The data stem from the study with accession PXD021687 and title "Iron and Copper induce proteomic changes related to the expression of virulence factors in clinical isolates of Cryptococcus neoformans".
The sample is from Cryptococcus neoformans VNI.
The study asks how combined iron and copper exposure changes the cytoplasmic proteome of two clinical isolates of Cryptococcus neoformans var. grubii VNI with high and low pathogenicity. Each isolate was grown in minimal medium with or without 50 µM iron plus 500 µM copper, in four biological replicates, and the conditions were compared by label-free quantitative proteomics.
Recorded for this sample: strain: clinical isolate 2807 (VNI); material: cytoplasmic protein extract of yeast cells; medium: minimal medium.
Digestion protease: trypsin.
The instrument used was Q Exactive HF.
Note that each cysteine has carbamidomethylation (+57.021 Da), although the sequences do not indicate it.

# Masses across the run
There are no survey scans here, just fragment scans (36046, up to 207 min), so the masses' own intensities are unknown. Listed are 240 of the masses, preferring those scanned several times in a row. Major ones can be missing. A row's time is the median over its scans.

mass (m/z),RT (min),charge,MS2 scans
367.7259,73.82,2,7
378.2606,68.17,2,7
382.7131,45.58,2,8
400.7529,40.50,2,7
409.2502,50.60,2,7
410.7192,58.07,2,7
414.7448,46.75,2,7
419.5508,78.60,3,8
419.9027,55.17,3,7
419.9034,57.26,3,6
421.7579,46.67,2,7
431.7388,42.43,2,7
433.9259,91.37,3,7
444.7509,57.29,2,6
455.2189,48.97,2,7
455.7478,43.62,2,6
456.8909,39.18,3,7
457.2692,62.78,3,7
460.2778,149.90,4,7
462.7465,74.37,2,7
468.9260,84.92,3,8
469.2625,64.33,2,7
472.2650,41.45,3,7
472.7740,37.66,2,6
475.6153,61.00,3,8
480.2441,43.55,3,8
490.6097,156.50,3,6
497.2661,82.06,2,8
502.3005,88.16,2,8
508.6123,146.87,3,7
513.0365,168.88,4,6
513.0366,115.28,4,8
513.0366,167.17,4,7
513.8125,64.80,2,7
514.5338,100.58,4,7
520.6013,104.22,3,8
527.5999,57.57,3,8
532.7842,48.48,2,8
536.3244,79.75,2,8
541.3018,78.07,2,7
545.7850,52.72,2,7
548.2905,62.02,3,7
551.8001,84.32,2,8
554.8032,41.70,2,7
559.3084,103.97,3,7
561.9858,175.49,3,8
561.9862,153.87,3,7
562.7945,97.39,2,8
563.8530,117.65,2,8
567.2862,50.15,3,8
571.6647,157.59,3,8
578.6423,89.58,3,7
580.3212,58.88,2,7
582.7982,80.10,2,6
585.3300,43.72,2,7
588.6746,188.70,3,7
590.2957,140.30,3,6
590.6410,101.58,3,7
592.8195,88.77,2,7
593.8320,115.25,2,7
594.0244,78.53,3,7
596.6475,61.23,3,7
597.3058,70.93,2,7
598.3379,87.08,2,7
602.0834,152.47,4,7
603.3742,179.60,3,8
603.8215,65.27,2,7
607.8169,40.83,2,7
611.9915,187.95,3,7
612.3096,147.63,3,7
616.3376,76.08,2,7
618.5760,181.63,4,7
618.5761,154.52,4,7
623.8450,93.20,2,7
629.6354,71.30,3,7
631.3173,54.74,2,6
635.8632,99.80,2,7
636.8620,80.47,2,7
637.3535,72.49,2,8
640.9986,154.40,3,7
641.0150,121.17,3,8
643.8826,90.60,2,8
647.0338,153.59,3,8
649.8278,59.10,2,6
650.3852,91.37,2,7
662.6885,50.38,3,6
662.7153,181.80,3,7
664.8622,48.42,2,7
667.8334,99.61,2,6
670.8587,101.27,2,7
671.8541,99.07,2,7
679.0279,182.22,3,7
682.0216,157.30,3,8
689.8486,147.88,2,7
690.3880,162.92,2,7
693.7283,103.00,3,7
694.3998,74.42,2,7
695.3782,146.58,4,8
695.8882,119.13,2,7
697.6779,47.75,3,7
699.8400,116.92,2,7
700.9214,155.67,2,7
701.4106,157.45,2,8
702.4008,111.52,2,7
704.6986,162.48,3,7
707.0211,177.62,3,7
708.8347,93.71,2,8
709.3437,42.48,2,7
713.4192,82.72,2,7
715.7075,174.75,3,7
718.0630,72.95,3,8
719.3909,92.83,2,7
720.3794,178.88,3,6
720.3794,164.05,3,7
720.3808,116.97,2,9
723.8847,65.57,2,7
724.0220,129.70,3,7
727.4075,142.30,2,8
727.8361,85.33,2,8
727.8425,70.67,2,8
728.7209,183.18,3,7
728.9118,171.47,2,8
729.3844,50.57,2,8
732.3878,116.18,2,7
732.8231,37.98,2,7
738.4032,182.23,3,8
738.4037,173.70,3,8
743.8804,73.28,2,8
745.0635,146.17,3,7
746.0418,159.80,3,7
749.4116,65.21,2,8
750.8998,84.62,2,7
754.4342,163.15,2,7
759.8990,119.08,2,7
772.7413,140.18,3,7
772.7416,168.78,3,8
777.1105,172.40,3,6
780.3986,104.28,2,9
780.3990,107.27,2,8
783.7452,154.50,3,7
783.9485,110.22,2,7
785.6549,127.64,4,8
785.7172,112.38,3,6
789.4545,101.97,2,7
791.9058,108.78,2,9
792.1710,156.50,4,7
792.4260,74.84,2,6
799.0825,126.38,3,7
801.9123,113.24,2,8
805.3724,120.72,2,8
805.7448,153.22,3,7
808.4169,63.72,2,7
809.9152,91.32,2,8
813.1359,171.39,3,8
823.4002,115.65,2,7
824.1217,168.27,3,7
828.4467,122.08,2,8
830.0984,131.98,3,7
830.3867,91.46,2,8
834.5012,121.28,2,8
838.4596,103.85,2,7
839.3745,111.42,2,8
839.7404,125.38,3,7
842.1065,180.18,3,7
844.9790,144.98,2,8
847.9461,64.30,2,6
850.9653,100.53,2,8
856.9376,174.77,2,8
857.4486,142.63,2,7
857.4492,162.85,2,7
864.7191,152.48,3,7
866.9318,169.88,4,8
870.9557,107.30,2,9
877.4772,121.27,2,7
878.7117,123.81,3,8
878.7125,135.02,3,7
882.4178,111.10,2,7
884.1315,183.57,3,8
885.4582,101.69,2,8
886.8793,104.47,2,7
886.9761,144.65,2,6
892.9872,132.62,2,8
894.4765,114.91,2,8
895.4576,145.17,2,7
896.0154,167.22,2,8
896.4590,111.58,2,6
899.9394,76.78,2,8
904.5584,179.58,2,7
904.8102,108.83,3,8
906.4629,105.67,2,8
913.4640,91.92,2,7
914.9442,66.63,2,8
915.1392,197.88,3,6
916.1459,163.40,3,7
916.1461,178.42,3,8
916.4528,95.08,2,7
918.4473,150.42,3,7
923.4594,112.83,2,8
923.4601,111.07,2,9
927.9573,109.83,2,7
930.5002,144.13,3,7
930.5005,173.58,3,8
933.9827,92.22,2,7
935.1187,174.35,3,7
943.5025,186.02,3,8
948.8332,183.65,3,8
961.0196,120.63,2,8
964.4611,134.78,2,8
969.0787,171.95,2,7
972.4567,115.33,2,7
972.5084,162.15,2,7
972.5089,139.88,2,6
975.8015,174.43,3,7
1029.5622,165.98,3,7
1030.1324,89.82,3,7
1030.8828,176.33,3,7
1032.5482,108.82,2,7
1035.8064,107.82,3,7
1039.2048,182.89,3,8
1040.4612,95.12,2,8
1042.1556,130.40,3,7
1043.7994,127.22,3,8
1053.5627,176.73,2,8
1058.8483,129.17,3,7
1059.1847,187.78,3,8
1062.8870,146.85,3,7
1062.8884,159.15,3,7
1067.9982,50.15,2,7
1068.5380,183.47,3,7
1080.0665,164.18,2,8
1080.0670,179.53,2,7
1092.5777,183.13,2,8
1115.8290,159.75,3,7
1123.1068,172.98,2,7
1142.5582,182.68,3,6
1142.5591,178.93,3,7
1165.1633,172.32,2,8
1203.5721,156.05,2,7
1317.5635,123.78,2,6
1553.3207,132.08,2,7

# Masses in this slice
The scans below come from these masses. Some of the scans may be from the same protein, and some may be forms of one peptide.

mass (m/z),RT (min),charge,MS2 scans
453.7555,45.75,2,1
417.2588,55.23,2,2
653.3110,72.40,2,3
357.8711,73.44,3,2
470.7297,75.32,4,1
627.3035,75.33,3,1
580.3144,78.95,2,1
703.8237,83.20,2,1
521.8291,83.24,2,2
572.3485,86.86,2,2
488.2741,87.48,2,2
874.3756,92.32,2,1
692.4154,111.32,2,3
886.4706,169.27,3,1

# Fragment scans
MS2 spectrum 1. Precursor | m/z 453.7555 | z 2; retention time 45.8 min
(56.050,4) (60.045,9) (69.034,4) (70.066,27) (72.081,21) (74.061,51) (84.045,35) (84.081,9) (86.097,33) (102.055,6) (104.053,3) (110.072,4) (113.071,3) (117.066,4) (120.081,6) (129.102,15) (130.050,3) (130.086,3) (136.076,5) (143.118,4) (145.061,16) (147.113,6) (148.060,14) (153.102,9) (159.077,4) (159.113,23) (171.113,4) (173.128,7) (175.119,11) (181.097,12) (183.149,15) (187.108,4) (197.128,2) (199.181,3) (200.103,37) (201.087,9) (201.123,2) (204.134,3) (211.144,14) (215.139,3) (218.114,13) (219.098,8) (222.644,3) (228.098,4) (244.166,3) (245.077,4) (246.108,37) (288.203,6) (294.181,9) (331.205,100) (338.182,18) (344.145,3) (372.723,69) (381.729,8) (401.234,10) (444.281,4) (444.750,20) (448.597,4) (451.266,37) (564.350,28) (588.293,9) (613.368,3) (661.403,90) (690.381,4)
Candidates:
* SGTPLIYR, probability 99%
Fragment matches:
175.119	y1
338.182	y2
451.266	y3
564.350	y4
661.403	y5
331.205	y5^2
381.729	y6^2
145.061	b2
246.108	b3
372.723	y6-18^2
401.234	y7-18^2
228.098	b3-18
60.045	a1
117.066	a2
218.114	a3
444.750	precursor-18^2
159.077	internal-GT
183.149	internal-PL-28
211.144	internal-PL
70.066	Imm-P
74.061	Imm-T
86.097	Imm-L/I
136.076	Imm-Y

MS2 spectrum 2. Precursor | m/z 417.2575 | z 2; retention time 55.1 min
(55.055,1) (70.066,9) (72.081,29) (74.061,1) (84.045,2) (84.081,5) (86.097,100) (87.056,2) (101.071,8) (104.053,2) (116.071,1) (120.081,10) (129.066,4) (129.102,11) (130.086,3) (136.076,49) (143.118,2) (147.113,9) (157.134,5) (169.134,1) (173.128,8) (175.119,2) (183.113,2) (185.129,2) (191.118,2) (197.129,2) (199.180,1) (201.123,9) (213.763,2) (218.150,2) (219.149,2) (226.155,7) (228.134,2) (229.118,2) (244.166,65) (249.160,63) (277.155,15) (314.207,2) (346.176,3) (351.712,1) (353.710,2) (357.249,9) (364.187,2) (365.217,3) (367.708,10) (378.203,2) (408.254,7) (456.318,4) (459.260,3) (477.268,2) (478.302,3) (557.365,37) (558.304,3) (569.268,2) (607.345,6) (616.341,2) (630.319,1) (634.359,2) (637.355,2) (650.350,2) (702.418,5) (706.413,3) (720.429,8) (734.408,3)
Candidates:
* LYTVIPK, probability 90%
Fragment matches:
147.113	y1
244.166	y2
357.249	y3
456.318	y4
557.365	y5
720.429	y6
277.155	b2
378.203	b3
477.268	b4
129.102	y1-18
130.086	y1-17
226.155	y2-18
702.418	y6-18
351.712	y6-18^2
459.260	b4-18
249.160	a2
408.254	precursor-18^2
173.128	internal-TV-28
183.113	internal-TV-18
201.123	internal-TV
314.207	internal-TVI
346.176	internal-YTV-18
364.187	internal-YTV
70.066	Imm-P
72.081	Imm-V
74.061	Imm-T
84.081	Imm-K-17
86.097	Imm-L/I
136.076	Imm-Y

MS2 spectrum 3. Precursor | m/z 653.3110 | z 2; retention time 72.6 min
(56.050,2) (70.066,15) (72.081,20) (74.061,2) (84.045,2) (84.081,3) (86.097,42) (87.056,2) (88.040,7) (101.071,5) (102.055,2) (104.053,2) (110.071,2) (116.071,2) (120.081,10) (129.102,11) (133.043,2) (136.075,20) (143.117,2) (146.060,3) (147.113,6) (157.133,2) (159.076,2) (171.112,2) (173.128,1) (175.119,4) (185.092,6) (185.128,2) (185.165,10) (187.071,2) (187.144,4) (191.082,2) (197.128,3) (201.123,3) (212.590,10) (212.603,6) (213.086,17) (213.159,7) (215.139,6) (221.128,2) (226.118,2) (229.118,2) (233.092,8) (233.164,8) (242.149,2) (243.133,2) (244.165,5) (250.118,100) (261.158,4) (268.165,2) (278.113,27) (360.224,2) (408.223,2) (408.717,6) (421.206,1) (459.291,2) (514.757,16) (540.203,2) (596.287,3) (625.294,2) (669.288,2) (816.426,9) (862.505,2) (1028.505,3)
Candidates:
* NYPDPMEVVNK, probability 99%
Fragment matches:
147.113	y1
261.158	y2
360.224	y3
459.291	y4
816.426	y7
408.717	y7^2
1028.505	y9
514.757	y9^2
596.287	y10^2
278.113	b2
129.102	y1-18
87.056	a1
250.118	a2
185.092	internal-PD-28
201.123	internal-EV-28
213.086	internal-PD
229.118	internal-EV
669.288	internal-PDPMEV
70.066	Imm-P
72.081	Imm-V
84.045	Imm-E-18
84.081	Imm-K-17
88.040	Imm-D
102.055	Imm-E
104.053	Imm-M
136.075	Imm-Y

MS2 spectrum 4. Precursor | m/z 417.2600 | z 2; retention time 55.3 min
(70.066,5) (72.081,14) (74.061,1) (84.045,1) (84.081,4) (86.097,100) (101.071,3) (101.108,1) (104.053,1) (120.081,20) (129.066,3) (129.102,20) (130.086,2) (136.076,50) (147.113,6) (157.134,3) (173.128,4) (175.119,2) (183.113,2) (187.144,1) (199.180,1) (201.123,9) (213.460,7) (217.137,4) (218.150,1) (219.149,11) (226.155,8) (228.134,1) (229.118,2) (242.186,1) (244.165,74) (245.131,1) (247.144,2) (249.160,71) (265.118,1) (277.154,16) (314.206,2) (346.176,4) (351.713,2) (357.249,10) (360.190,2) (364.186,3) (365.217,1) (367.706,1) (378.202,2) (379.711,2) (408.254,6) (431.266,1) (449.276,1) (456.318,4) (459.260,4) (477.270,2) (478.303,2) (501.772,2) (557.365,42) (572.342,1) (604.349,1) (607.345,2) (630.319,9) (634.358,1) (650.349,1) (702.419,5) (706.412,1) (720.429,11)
The same precursor as scan 2 and at about the same time. Shared peaks include that scan's b3, b4, y1, y2, y3, y4, y5 and y6.
Candidates:
* LYTVIPK, probability 99%
Fragment matches:
147.113	y1
244.165	y2
357.249	y3
456.318	y4
557.365	y5
720.429	y6
277.154	b2
378.202	b3
477.270	b4
129.102	y1-18
130.086	y1-17
226.155	y2-18
702.419	y6-18
351.713	y6-18^2
360.190	b3-18
459.260	b4-18
572.342	b5-18
249.160	a2
449.276	a4
408.254	precursor-18^2
173.128	internal-TV-28
183.113	internal-TV-18
201.123	internal-TV
265.118	internal-YT
314.206	internal-TVI
346.176	internal-YTV-18
364.186	internal-YTV
70.066	Imm-P
72.081	Imm-V
74.061	Imm-T
84.081	Imm-K-17
86.097	Imm-L/I
101.108	Imm-K
136.076	Imm-Y

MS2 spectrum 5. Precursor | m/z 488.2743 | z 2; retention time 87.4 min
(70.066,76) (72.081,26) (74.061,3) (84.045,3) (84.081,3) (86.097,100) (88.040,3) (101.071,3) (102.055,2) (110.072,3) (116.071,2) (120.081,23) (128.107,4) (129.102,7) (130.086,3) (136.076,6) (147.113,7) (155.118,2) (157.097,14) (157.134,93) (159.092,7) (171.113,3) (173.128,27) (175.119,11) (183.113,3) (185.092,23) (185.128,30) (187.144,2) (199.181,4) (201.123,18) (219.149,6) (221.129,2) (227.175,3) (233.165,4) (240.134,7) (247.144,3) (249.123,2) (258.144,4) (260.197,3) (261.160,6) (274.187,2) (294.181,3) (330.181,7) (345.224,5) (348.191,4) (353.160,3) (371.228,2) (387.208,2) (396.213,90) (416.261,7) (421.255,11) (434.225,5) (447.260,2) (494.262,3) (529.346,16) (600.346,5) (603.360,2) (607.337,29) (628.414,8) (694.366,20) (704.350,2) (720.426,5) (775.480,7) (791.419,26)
Candidates:
* AIPSWFVR, probability 99%
Fragment matches:
175.119	y1
274.187	y2
421.255	y3
607.337	y4
694.366	y5
791.419	y6
396.213	y6^2
185.128	b2
387.208	y6-18^2
157.134	a2
157.097	internal-PS-28
185.092	internal-PS
219.149	internal-FV-28
247.144	internal-FV
70.066	Imm-P
72.081	Imm-V
86.097	Imm-L/I
120.081	Imm-F
159.092	Imm-W

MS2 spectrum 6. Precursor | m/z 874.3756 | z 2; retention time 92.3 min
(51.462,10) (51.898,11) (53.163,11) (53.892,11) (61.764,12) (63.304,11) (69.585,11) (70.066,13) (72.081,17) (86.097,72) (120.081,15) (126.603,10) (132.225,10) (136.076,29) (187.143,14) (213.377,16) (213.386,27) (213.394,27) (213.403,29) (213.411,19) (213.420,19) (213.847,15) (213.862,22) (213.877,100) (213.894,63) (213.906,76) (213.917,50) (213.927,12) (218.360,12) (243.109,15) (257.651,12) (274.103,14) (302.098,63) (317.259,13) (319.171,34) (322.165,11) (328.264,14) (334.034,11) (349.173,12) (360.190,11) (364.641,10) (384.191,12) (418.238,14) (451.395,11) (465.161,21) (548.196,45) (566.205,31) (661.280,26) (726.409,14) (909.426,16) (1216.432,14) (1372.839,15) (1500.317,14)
Candidates:
* DGEYTICPSCFVSGR, probability 90%
Fragment matches:
319.171	y3
418.238	y4
909.426	y8
302.098	b3
465.161	b4
566.205	b5
548.196	b5-18
661.280	b6-18
274.103	a3
70.066	Imm-P
72.081	Imm-V
86.097	Imm-L/I
120.081	Imm-F
136.076	Imm-Y

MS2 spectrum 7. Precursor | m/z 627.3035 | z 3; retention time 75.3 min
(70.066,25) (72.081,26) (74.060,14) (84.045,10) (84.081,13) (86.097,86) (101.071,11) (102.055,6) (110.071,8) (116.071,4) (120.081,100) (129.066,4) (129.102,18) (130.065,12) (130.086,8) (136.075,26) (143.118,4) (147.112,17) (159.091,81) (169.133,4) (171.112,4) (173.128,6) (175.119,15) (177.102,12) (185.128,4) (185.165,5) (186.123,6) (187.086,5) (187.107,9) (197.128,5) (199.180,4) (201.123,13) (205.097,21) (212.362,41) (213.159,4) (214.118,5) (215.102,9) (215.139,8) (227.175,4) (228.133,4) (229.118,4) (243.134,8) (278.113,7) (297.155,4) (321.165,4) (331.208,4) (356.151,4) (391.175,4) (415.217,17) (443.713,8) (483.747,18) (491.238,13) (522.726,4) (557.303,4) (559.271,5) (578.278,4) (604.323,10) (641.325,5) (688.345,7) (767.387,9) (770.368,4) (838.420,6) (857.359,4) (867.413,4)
Candidates:
* FGWDTHGLPVEHEIDK, probability 90%
Fragment matches:
147.112	y1
74.060	y1^2
641.325	y5
321.165	y5^2
770.368	y6
483.747	y8^2
559.271	y14^3
578.278	y15^3
205.097	b2
391.175	b3
129.102	y1-18
130.086	y1-17
187.086	b2-18
177.102	a2
143.118	internal-GL-28
169.133	internal-PV-28
171.112	internal-GL
197.128	internal-PV
201.123	internal-VE-28
215.139	internal-EI-28
229.118	internal-VE
243.134	internal-EI
70.066	Imm-P
72.081	Imm-V
84.045	Imm-E-18
84.081	Imm-K-17
86.097	Imm-L/I
102.055	Imm-E
110.071	Imm-H
120.081	Imm-F
159.091	Imm-W

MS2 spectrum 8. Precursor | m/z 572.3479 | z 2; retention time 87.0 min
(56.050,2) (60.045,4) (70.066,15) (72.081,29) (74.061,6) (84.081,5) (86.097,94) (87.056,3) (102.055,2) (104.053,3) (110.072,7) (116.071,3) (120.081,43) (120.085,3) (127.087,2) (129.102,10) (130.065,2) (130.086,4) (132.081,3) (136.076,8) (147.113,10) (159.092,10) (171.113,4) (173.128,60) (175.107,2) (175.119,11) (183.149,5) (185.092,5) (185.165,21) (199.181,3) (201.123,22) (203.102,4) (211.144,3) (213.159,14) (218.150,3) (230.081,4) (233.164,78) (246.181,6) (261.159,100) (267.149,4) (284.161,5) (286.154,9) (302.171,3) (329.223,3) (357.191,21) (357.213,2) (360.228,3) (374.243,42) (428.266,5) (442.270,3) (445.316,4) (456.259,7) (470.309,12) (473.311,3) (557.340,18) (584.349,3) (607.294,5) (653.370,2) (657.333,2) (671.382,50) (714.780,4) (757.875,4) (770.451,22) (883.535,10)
Candidates:
* LFLVNSPVVR, probability 99%
Fragment matches:
175.119	y1
470.309	y4
557.340	y5
671.382	y6
770.451	y7
883.535	y8
442.270	y8^2
261.159	b2
374.243	b3
473.311	b4
653.370	y6-18
233.164	a2
445.316	a4
185.092	internal-SP
185.165	internal-LV-28
213.159	internal-LV
284.161	internal-SPV
360.228	internal-FLV
60.045	Imm-S
70.066	Imm-P
72.081	Imm-V
86.097	Imm-L/I
87.056	Imm-N
120.081	Imm-F

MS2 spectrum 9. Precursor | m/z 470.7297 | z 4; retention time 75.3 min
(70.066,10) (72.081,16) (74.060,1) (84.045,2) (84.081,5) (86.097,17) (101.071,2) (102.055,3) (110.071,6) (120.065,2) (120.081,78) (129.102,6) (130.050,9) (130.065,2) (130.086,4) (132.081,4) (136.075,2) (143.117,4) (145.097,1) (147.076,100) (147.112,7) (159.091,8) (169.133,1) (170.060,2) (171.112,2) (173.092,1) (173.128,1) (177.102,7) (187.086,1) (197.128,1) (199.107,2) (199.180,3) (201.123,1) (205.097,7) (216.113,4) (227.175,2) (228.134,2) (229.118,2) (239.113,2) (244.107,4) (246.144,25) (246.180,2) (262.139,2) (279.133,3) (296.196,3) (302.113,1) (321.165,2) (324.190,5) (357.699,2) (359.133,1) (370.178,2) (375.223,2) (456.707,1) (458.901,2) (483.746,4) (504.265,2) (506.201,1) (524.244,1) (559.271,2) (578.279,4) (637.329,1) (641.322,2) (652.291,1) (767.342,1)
Same neutral mass as scan 7, at another charge and at about the same time. The peaks in common include that scan's b2, y1, y1^2, y5, y5^2, y8^2, y14^3 and y15^3.
Candidates:
* FGWDTHGLPVEHEIDK, probability 99%
Fragment matches:
147.112	y1
74.060	y1^2
262.139	y2
375.223	y3
504.265	y4
641.322	y5
321.165	y5^2
483.746	y8^2
637.329	y11^2
458.901	y12^3
559.271	y14^3
578.279	y15^3
205.097	b2
506.201	b4
129.102	y1-18
130.086	y1-17
187.086	b2-18
177.102	a2
143.117	internal-GL-28
169.133	internal-PV-28
171.112	internal-GL
197.128	internal-PV
201.123	internal-VE-28
216.113	internal-GW-28
229.118	internal-VE
239.113	internal-TH
244.107	internal-GW
302.113	internal-WD
359.133	internal-GWD
70.066	Imm-P
72.081	Imm-V
84.045	Imm-E-18
84.081	Imm-K-17
86.097	Imm-L/I
102.055	Imm-E
110.071	Imm-H
120.081	Imm-F
159.091	Imm-W

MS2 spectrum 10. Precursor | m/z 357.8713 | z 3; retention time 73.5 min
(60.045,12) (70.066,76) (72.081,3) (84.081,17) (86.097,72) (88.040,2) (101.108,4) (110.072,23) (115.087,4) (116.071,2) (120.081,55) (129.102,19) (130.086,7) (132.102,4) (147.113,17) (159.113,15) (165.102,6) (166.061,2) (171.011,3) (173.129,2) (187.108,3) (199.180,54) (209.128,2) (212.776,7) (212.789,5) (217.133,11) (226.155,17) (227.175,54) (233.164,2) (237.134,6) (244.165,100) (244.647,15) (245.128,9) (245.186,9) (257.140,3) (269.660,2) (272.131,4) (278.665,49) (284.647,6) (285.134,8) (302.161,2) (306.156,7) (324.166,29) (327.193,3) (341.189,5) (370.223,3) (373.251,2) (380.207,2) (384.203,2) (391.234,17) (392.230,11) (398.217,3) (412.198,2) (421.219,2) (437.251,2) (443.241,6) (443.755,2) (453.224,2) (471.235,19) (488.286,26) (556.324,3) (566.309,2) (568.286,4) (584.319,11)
Candidates:
* SVHFLPFPK, probability 99%
Fragment matches:
147.113	y1
244.165	y2
391.234	y3
488.286	y4
244.647	y4^2
187.108	b2
324.166	b3
471.235	b4
584.319	b5
341.189	b6^2
129.102	y1-18
130.086	y1-17
226.155	y2-18
306.156	b3-18
453.224	b4-18
566.309	b5-18
60.045	a1
159.113	a2
443.241	a4
556.324	a5
217.133	internal-PF-28
237.134	internal-VH
245.128	internal-PF
257.140	internal-HF-28
285.134	internal-HF
384.203	internal-VHF
398.217	internal-HFL
70.066	Imm-P
72.081	Imm-V
84.081	Imm-K-17
86.097	Imm-L/I
101.108	Imm-K
110.072	Imm-H
120.081	Imm-F

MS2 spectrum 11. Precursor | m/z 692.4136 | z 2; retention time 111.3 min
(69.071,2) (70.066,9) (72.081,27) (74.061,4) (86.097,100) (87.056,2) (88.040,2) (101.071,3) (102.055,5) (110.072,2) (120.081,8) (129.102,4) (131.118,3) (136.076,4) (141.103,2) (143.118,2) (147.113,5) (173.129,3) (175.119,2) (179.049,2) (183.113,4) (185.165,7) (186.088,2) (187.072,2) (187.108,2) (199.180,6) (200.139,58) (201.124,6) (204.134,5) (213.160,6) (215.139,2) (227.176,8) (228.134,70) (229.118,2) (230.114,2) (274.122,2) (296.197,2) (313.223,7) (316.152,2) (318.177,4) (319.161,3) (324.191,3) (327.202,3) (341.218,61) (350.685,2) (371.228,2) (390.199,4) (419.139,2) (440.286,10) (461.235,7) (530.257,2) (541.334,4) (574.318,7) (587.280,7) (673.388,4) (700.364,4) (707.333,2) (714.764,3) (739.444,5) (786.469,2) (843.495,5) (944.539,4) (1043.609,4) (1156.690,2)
Candidates:
* NLIVTGLVLAADGK, probability 99%
Fragment matches:
147.113	y1
204.134	y2
319.161	y3
390.199	y4
461.235	y5
574.318	y6
673.388	y7
786.469	y8
843.495	y9
944.539	y10
1043.609	y11
1156.690	y12
228.134	b2
341.218	b3
440.286	b4
541.334	b5
129.102	y1-18
187.108	y2-17
324.191	b3-17
87.056	a1
200.139	a2
313.223	a3
173.129	internal-VT-28
183.113	internal-VT-18
185.165	internal-IV-28
187.072	internal-AD
199.180	internal-LI-28
201.124	internal-VT
213.160	internal-IV
227.176	internal-LI
371.228	internal-IVTG
72.081	Imm-V
74.061	Imm-T
86.097	Imm-L/I
88.040	Imm-D

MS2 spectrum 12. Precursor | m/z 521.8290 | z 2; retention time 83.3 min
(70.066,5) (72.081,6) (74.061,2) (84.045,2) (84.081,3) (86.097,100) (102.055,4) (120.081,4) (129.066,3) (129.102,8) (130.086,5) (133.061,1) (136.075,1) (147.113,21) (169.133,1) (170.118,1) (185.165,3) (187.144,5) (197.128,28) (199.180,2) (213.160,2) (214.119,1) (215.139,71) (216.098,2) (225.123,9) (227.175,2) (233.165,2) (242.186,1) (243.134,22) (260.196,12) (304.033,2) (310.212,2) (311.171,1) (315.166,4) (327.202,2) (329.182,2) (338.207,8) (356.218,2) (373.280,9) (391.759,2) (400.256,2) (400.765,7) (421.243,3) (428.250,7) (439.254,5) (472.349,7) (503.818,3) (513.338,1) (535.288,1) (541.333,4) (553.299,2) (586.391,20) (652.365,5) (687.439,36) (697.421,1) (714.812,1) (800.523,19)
Candidates:
* EILTNVILK, probability 99%
Fragment matches:
147.113	y1
260.196	y2
373.280	y3
472.349	y4
586.391	y5
687.439	y6
800.523	y7
400.765	y7^2
243.134	b2
356.218	b3
129.102	y1-18
130.086	y1-17
242.186	y2-18
391.759	y7-18^2
225.123	b2-18
338.207	b3-18
439.254	b4-18
553.299	b5-18
652.365	b6-18
102.055	a1
215.139	a2
185.165	internal-VI-28
199.180	internal-IL-28
213.160	internal-VI
214.119	internal-NV
216.098	internal-TN
227.175	internal-IL
311.171	internal-LTN-18
315.166	internal-TNV
327.202	internal-NVI
329.182	internal-LTN
428.250	internal-LTNV
72.081	Imm-V
74.061	Imm-T
84.045	Imm-E-18
84.081	Imm-K-17
86.097	Imm-L/I

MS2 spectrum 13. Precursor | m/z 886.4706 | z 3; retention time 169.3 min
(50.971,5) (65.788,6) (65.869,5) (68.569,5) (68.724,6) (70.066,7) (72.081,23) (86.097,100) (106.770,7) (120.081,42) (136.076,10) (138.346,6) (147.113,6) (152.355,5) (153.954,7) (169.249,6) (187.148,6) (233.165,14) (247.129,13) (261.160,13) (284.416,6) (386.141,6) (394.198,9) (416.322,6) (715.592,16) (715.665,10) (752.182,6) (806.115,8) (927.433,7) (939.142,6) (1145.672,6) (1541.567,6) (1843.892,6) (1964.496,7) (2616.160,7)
Candidates: unassigned

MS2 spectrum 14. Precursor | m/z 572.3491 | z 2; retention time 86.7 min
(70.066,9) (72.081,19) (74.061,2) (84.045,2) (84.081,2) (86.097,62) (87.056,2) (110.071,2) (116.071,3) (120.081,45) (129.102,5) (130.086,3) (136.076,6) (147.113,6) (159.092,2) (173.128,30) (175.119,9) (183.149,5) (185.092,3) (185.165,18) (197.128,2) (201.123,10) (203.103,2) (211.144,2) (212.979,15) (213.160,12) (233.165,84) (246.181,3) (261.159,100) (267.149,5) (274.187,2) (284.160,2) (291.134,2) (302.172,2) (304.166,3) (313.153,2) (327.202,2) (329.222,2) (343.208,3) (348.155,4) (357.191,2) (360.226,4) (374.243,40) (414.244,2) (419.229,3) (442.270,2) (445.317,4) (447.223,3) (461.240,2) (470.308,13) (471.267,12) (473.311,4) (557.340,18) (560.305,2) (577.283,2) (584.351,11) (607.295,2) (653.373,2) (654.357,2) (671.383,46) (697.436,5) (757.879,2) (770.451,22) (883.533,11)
Same precursor as scan 8 and at about the same time. The peaks in common include that scan's b4, y1, y4, y5, y6, y7, y8 and y8^2.
Candidates:
* LFLVNSPVVR, probability 99%
Fragment matches:
175.119	y1
274.187	y2
470.308	y4
557.340	y5
671.383	y6
770.451	y7
883.533	y8
442.270	y8^2
261.159	b2
374.243	b3
473.311	b4
653.373	y6-18
654.357	y6-17
233.165	a2
445.317	a4
185.092	internal-SP
185.165	internal-LV-28
197.128	internal-PV
213.160	internal-LV
284.160	internal-SPV
327.202	internal-LVN
360.226	internal-FLV
70.066	Imm-P
72.081	Imm-V
86.097	Imm-L/I
87.056	Imm-N
120.081	Imm-F

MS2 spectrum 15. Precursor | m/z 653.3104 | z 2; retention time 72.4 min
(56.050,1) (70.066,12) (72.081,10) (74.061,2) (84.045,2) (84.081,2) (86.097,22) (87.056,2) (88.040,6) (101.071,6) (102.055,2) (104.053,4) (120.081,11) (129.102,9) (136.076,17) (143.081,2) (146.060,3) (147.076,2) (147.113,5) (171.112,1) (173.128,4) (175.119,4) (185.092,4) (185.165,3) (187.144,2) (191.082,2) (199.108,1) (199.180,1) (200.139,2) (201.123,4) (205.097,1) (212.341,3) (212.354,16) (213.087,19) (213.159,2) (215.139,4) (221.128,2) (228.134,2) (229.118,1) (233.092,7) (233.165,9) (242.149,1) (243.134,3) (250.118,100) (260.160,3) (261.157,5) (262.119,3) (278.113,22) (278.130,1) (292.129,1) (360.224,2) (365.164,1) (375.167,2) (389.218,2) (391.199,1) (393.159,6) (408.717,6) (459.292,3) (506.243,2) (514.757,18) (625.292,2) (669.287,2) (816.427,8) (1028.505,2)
Same precursor as scan 3 and at about the same time. Recurring here: scan 3's y1, y2, y3, y4, y7, y7^2, y9 and y9^2.
Candidates:
* NYPDPMEVVNK, probability 99%
Fragment matches:
147.113	y1
261.157	y2
360.224	y3
459.292	y4
816.427	y7
408.717	y7^2
1028.505	y9
514.757	y9^2
278.113	b2
375.167	b3
129.102	y1-18
506.243	y9-17^2
87.056	a1
250.118	a2
185.092	internal-PD-28
201.123	internal-EV-28
213.087	internal-PD
229.118	internal-EV
669.287	internal-PDPMEV
70.066	Imm-P
72.081	Imm-V
84.045	Imm-E-18
84.081	Imm-K-17
88.040	Imm-D
102.055	Imm-E
104.053	Imm-M
136.076	Imm-Y

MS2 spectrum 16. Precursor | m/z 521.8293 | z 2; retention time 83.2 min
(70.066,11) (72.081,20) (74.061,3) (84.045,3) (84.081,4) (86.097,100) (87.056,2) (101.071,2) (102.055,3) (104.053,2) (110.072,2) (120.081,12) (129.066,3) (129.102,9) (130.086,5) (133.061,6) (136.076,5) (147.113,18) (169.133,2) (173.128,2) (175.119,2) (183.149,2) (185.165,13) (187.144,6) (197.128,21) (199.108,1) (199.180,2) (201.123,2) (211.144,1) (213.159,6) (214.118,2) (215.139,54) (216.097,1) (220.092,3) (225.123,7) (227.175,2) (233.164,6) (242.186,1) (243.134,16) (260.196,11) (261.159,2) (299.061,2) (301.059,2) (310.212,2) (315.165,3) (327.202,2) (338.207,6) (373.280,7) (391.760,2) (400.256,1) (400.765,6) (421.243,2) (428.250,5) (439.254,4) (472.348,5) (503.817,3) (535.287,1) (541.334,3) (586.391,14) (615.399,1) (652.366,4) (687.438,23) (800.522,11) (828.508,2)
The same precursor as scan 12 and at about the same time. Shared peaks include that scan's y1, y2, y3, y4, y5, y6, y7 and y7^2.
Candidates:
* EILTNVILK, probability 99%
Fragment matches:
147.113	y1
260.196	y2
373.280	y3
472.348	y4
586.391	y5
687.438	y6
800.522	y7
400.765	y7^2
243.134	b2
129.102	y1-18
130.086	y1-17
242.186	y2-18
391.760	y7-18^2
225.123	b2-18
338.207	b3-18
439.254	b4-18
652.366	b6-18
102.055	a1
215.139	a2
185.165	internal-VI-28
199.180	internal-IL-28
213.159	internal-VI
214.118	internal-NV
216.097	internal-TN
227.175	internal-IL
315.165	internal-TNV
327.202	internal-NVI
428.250	internal-LTNV
72.081	Imm-V
74.061	Imm-T
84.045	Imm-E-18
84.081	Imm-K-17
86.097	Imm-L/I
87.056	Imm-N

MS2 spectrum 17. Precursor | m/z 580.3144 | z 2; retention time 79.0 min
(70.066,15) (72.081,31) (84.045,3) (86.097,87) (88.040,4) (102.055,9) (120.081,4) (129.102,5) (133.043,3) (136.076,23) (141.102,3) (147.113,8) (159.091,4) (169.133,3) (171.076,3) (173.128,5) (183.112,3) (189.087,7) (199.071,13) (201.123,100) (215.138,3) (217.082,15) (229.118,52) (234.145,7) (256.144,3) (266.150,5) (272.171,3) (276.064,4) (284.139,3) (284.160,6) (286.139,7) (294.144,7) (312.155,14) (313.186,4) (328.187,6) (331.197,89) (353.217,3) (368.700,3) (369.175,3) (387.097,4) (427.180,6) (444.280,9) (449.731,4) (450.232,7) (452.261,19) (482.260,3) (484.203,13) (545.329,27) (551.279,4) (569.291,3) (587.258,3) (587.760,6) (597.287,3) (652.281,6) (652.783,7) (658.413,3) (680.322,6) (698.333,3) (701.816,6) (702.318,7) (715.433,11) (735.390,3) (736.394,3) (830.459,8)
Candidates:
* ESIDGITIPSK, probability 99%
Fragment matches:
147.113	y1
234.145	y2
331.197	y3
444.280	y4
545.329	y5
658.413	y6
715.433	y7
830.459	y8
217.082	b2
129.102	y1-18
313.186	y3-18
199.071	b2-18
312.155	b3-18
427.180	b4-18
484.203	b5-18
597.287	b6-18
698.333	b7-18
102.055	a1
189.087	a2
173.128	internal-SI-28
183.112	internal-SI-18
201.123	internal-SI
215.138	internal-IT
229.118	internal-ID
286.139	internal-IDG
70.066	Imm-P
84.045	Imm-E-18
86.097	Imm-L/I
88.040	Imm-D

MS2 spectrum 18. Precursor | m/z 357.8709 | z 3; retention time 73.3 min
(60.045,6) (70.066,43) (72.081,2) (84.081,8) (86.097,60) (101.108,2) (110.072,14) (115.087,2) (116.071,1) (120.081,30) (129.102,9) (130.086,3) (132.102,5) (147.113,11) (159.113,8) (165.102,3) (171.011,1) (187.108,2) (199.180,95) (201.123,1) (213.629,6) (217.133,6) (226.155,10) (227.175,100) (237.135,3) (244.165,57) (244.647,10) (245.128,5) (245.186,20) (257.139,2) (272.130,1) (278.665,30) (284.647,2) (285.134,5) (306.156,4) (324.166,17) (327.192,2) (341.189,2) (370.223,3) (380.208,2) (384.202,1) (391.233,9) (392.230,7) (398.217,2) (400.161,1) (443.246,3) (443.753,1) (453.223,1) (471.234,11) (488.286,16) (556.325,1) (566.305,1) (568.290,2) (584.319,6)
Same precursor as scan 10 and at about the same time. Shared peaks include that scan's b4, b5, b6^2, y1, y2, y3, y4 and y4^2.
Candidates:
* SVHFLPFPK, probability 99%
Fragment matches:
147.113	y1
244.165	y2
391.233	y3
488.286	y4
244.647	y4^2
187.108	b2
324.166	b3
471.234	b4
584.319	b5
341.189	b6^2
129.102	y1-18
130.086	y1-17
226.155	y2-18
306.156	b3-18
453.223	b4-18
566.305	b5-18
60.045	a1
159.113	a2
556.325	a5
217.133	internal-PF-28
237.135	internal-VH
245.128	internal-PF
257.139	internal-HF-28
285.134	internal-HF
384.202	internal-VHF
398.217	internal-HFL
70.066	Imm-P
72.081	Imm-V
84.081	Imm-K-17
86.097	Imm-L/I
101.108	Imm-K
110.072	Imm-H
120.081	Imm-F

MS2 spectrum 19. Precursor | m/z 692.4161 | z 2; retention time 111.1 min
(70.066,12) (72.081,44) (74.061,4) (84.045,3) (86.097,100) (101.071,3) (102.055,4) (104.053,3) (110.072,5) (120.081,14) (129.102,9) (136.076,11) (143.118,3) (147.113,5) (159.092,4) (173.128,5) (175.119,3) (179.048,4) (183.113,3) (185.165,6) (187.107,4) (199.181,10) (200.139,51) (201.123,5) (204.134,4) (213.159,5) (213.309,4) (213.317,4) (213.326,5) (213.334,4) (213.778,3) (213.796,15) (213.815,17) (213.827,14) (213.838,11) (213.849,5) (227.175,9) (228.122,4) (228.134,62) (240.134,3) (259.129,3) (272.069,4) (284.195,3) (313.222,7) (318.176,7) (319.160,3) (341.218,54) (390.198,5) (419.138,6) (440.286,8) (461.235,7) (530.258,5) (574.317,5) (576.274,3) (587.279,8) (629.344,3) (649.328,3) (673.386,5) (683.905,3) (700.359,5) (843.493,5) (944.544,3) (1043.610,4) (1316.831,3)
The same precursor as scan 11 and at about the same time. Recurring here: that scan's y3, y4, y5, y6, y7, y9, y10 and y11.
Candidates:
* NLIVTGLVLAADGK, probability 99%
Fragment matches:
147.113	y1
204.134	y2
319.160	y3
390.198	y4
461.235	y5
574.317	y6
673.386	y7
843.493	y9
944.544	y10
1043.610	y11
228.134	b2
341.218	b3
440.286	b4
129.102	y1-18
187.107	y2-17
200.139	a2
313.222	a3
683.905	precursor-17^2
173.128	internal-VT-28
183.113	internal-VT-18
185.165	internal-IV-28
199.181	internal-LI-28
201.123	internal-VT
213.159	internal-IV
227.175	internal-LI
284.195	internal-VLA
72.081	Imm-V
74.061	Imm-T
86.097	Imm-L/I

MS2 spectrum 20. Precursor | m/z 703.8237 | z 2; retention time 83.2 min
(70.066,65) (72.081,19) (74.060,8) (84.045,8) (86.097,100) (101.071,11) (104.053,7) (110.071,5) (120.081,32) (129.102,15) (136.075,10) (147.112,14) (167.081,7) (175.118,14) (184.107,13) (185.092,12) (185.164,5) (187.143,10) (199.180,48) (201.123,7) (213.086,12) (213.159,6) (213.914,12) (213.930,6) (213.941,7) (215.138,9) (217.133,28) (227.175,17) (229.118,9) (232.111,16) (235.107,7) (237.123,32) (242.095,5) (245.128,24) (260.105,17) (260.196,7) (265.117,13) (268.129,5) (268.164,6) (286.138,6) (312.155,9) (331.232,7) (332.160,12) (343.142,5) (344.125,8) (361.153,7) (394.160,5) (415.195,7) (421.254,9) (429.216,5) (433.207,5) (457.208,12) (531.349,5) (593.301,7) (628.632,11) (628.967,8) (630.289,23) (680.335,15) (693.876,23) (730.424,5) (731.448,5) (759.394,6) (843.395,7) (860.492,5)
Candidates:
* FPSTMYSGDFVR, probability 99%
Fragment matches:
175.118	y1
421.254	y3
593.301	y5
680.335	y6
843.395	y7
630.289	y11^2
245.128	b2
332.160	b3
433.207	b4
415.195	b4-18
217.133	a2
268.129	internal-PST-18
286.138	internal-PST
70.066	Imm-P
72.081	Imm-V
74.060	Imm-T
104.053	Imm-M
120.081	Imm-F
136.075	Imm-Y

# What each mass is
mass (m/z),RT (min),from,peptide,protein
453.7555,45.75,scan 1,SGTPLIYR,isoleucine--tRNA ligase (J9VDL3)
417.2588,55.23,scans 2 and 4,LYTVIPK,isoleucine--tRNA ligase (J9VDL3)
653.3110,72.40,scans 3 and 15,NYPDPMEVVNK,isoleucine--tRNA ligase (J9VDL3)
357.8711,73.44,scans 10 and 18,SVHFLPFPK,isoleucine--tRNA ligase (J9VDL3)
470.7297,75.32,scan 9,FGWDTHGLPVEHEIDK,isoleucine--tRNA ligase (J9VDL3)
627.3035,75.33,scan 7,FGWDTHGLPVEHEIDK,isoleucine--tRNA ligase (J9VDL3)
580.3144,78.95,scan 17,ESIDGITIPSK,isoleucine--tRNA ligase (J9VDL3)
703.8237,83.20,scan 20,FPSTMYSGDFVR,Chromatin remodeling-related protein (J9VVE2)
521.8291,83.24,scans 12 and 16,EILTNVILK,isoleucine--tRNA ligase (J9VDL3)
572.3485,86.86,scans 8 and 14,LFLVNSPVVR,isoleucine--tRNA ligase (J9VDL3)
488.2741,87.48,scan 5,AIPSWFVR,isoleucine--tRNA ligase (J9VDL3)
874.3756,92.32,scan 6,DGEYTICPSCFVSGR,Chromatin remodeling-related protein (J9VVE2)
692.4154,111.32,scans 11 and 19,NLIVTGLVLAADGK,isoleucine--tRNA ligase (J9VDL3)
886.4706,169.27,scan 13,unassigned,-

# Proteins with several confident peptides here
- Scans 1, 2, 3, 4, 5, 7, 8, 9, 10, 11, 12, 14, 15, 16, 17, 18 and 19: 10 peptides of isoleucine--tRNA ligase (CNAG_00238, J9VDL3). These scans cover residues 86-101, 417-432, 516-526, 601-614, 622-632, 640-649, 662-670, 730-736 and 814-822 of its 1094 residues.
- Scans 6 and 20: 2 peptides of Chromatin remodeling-related protein (CNAG_02134, J9VVE2). These scans cover residues 314-340 of its 678 residues.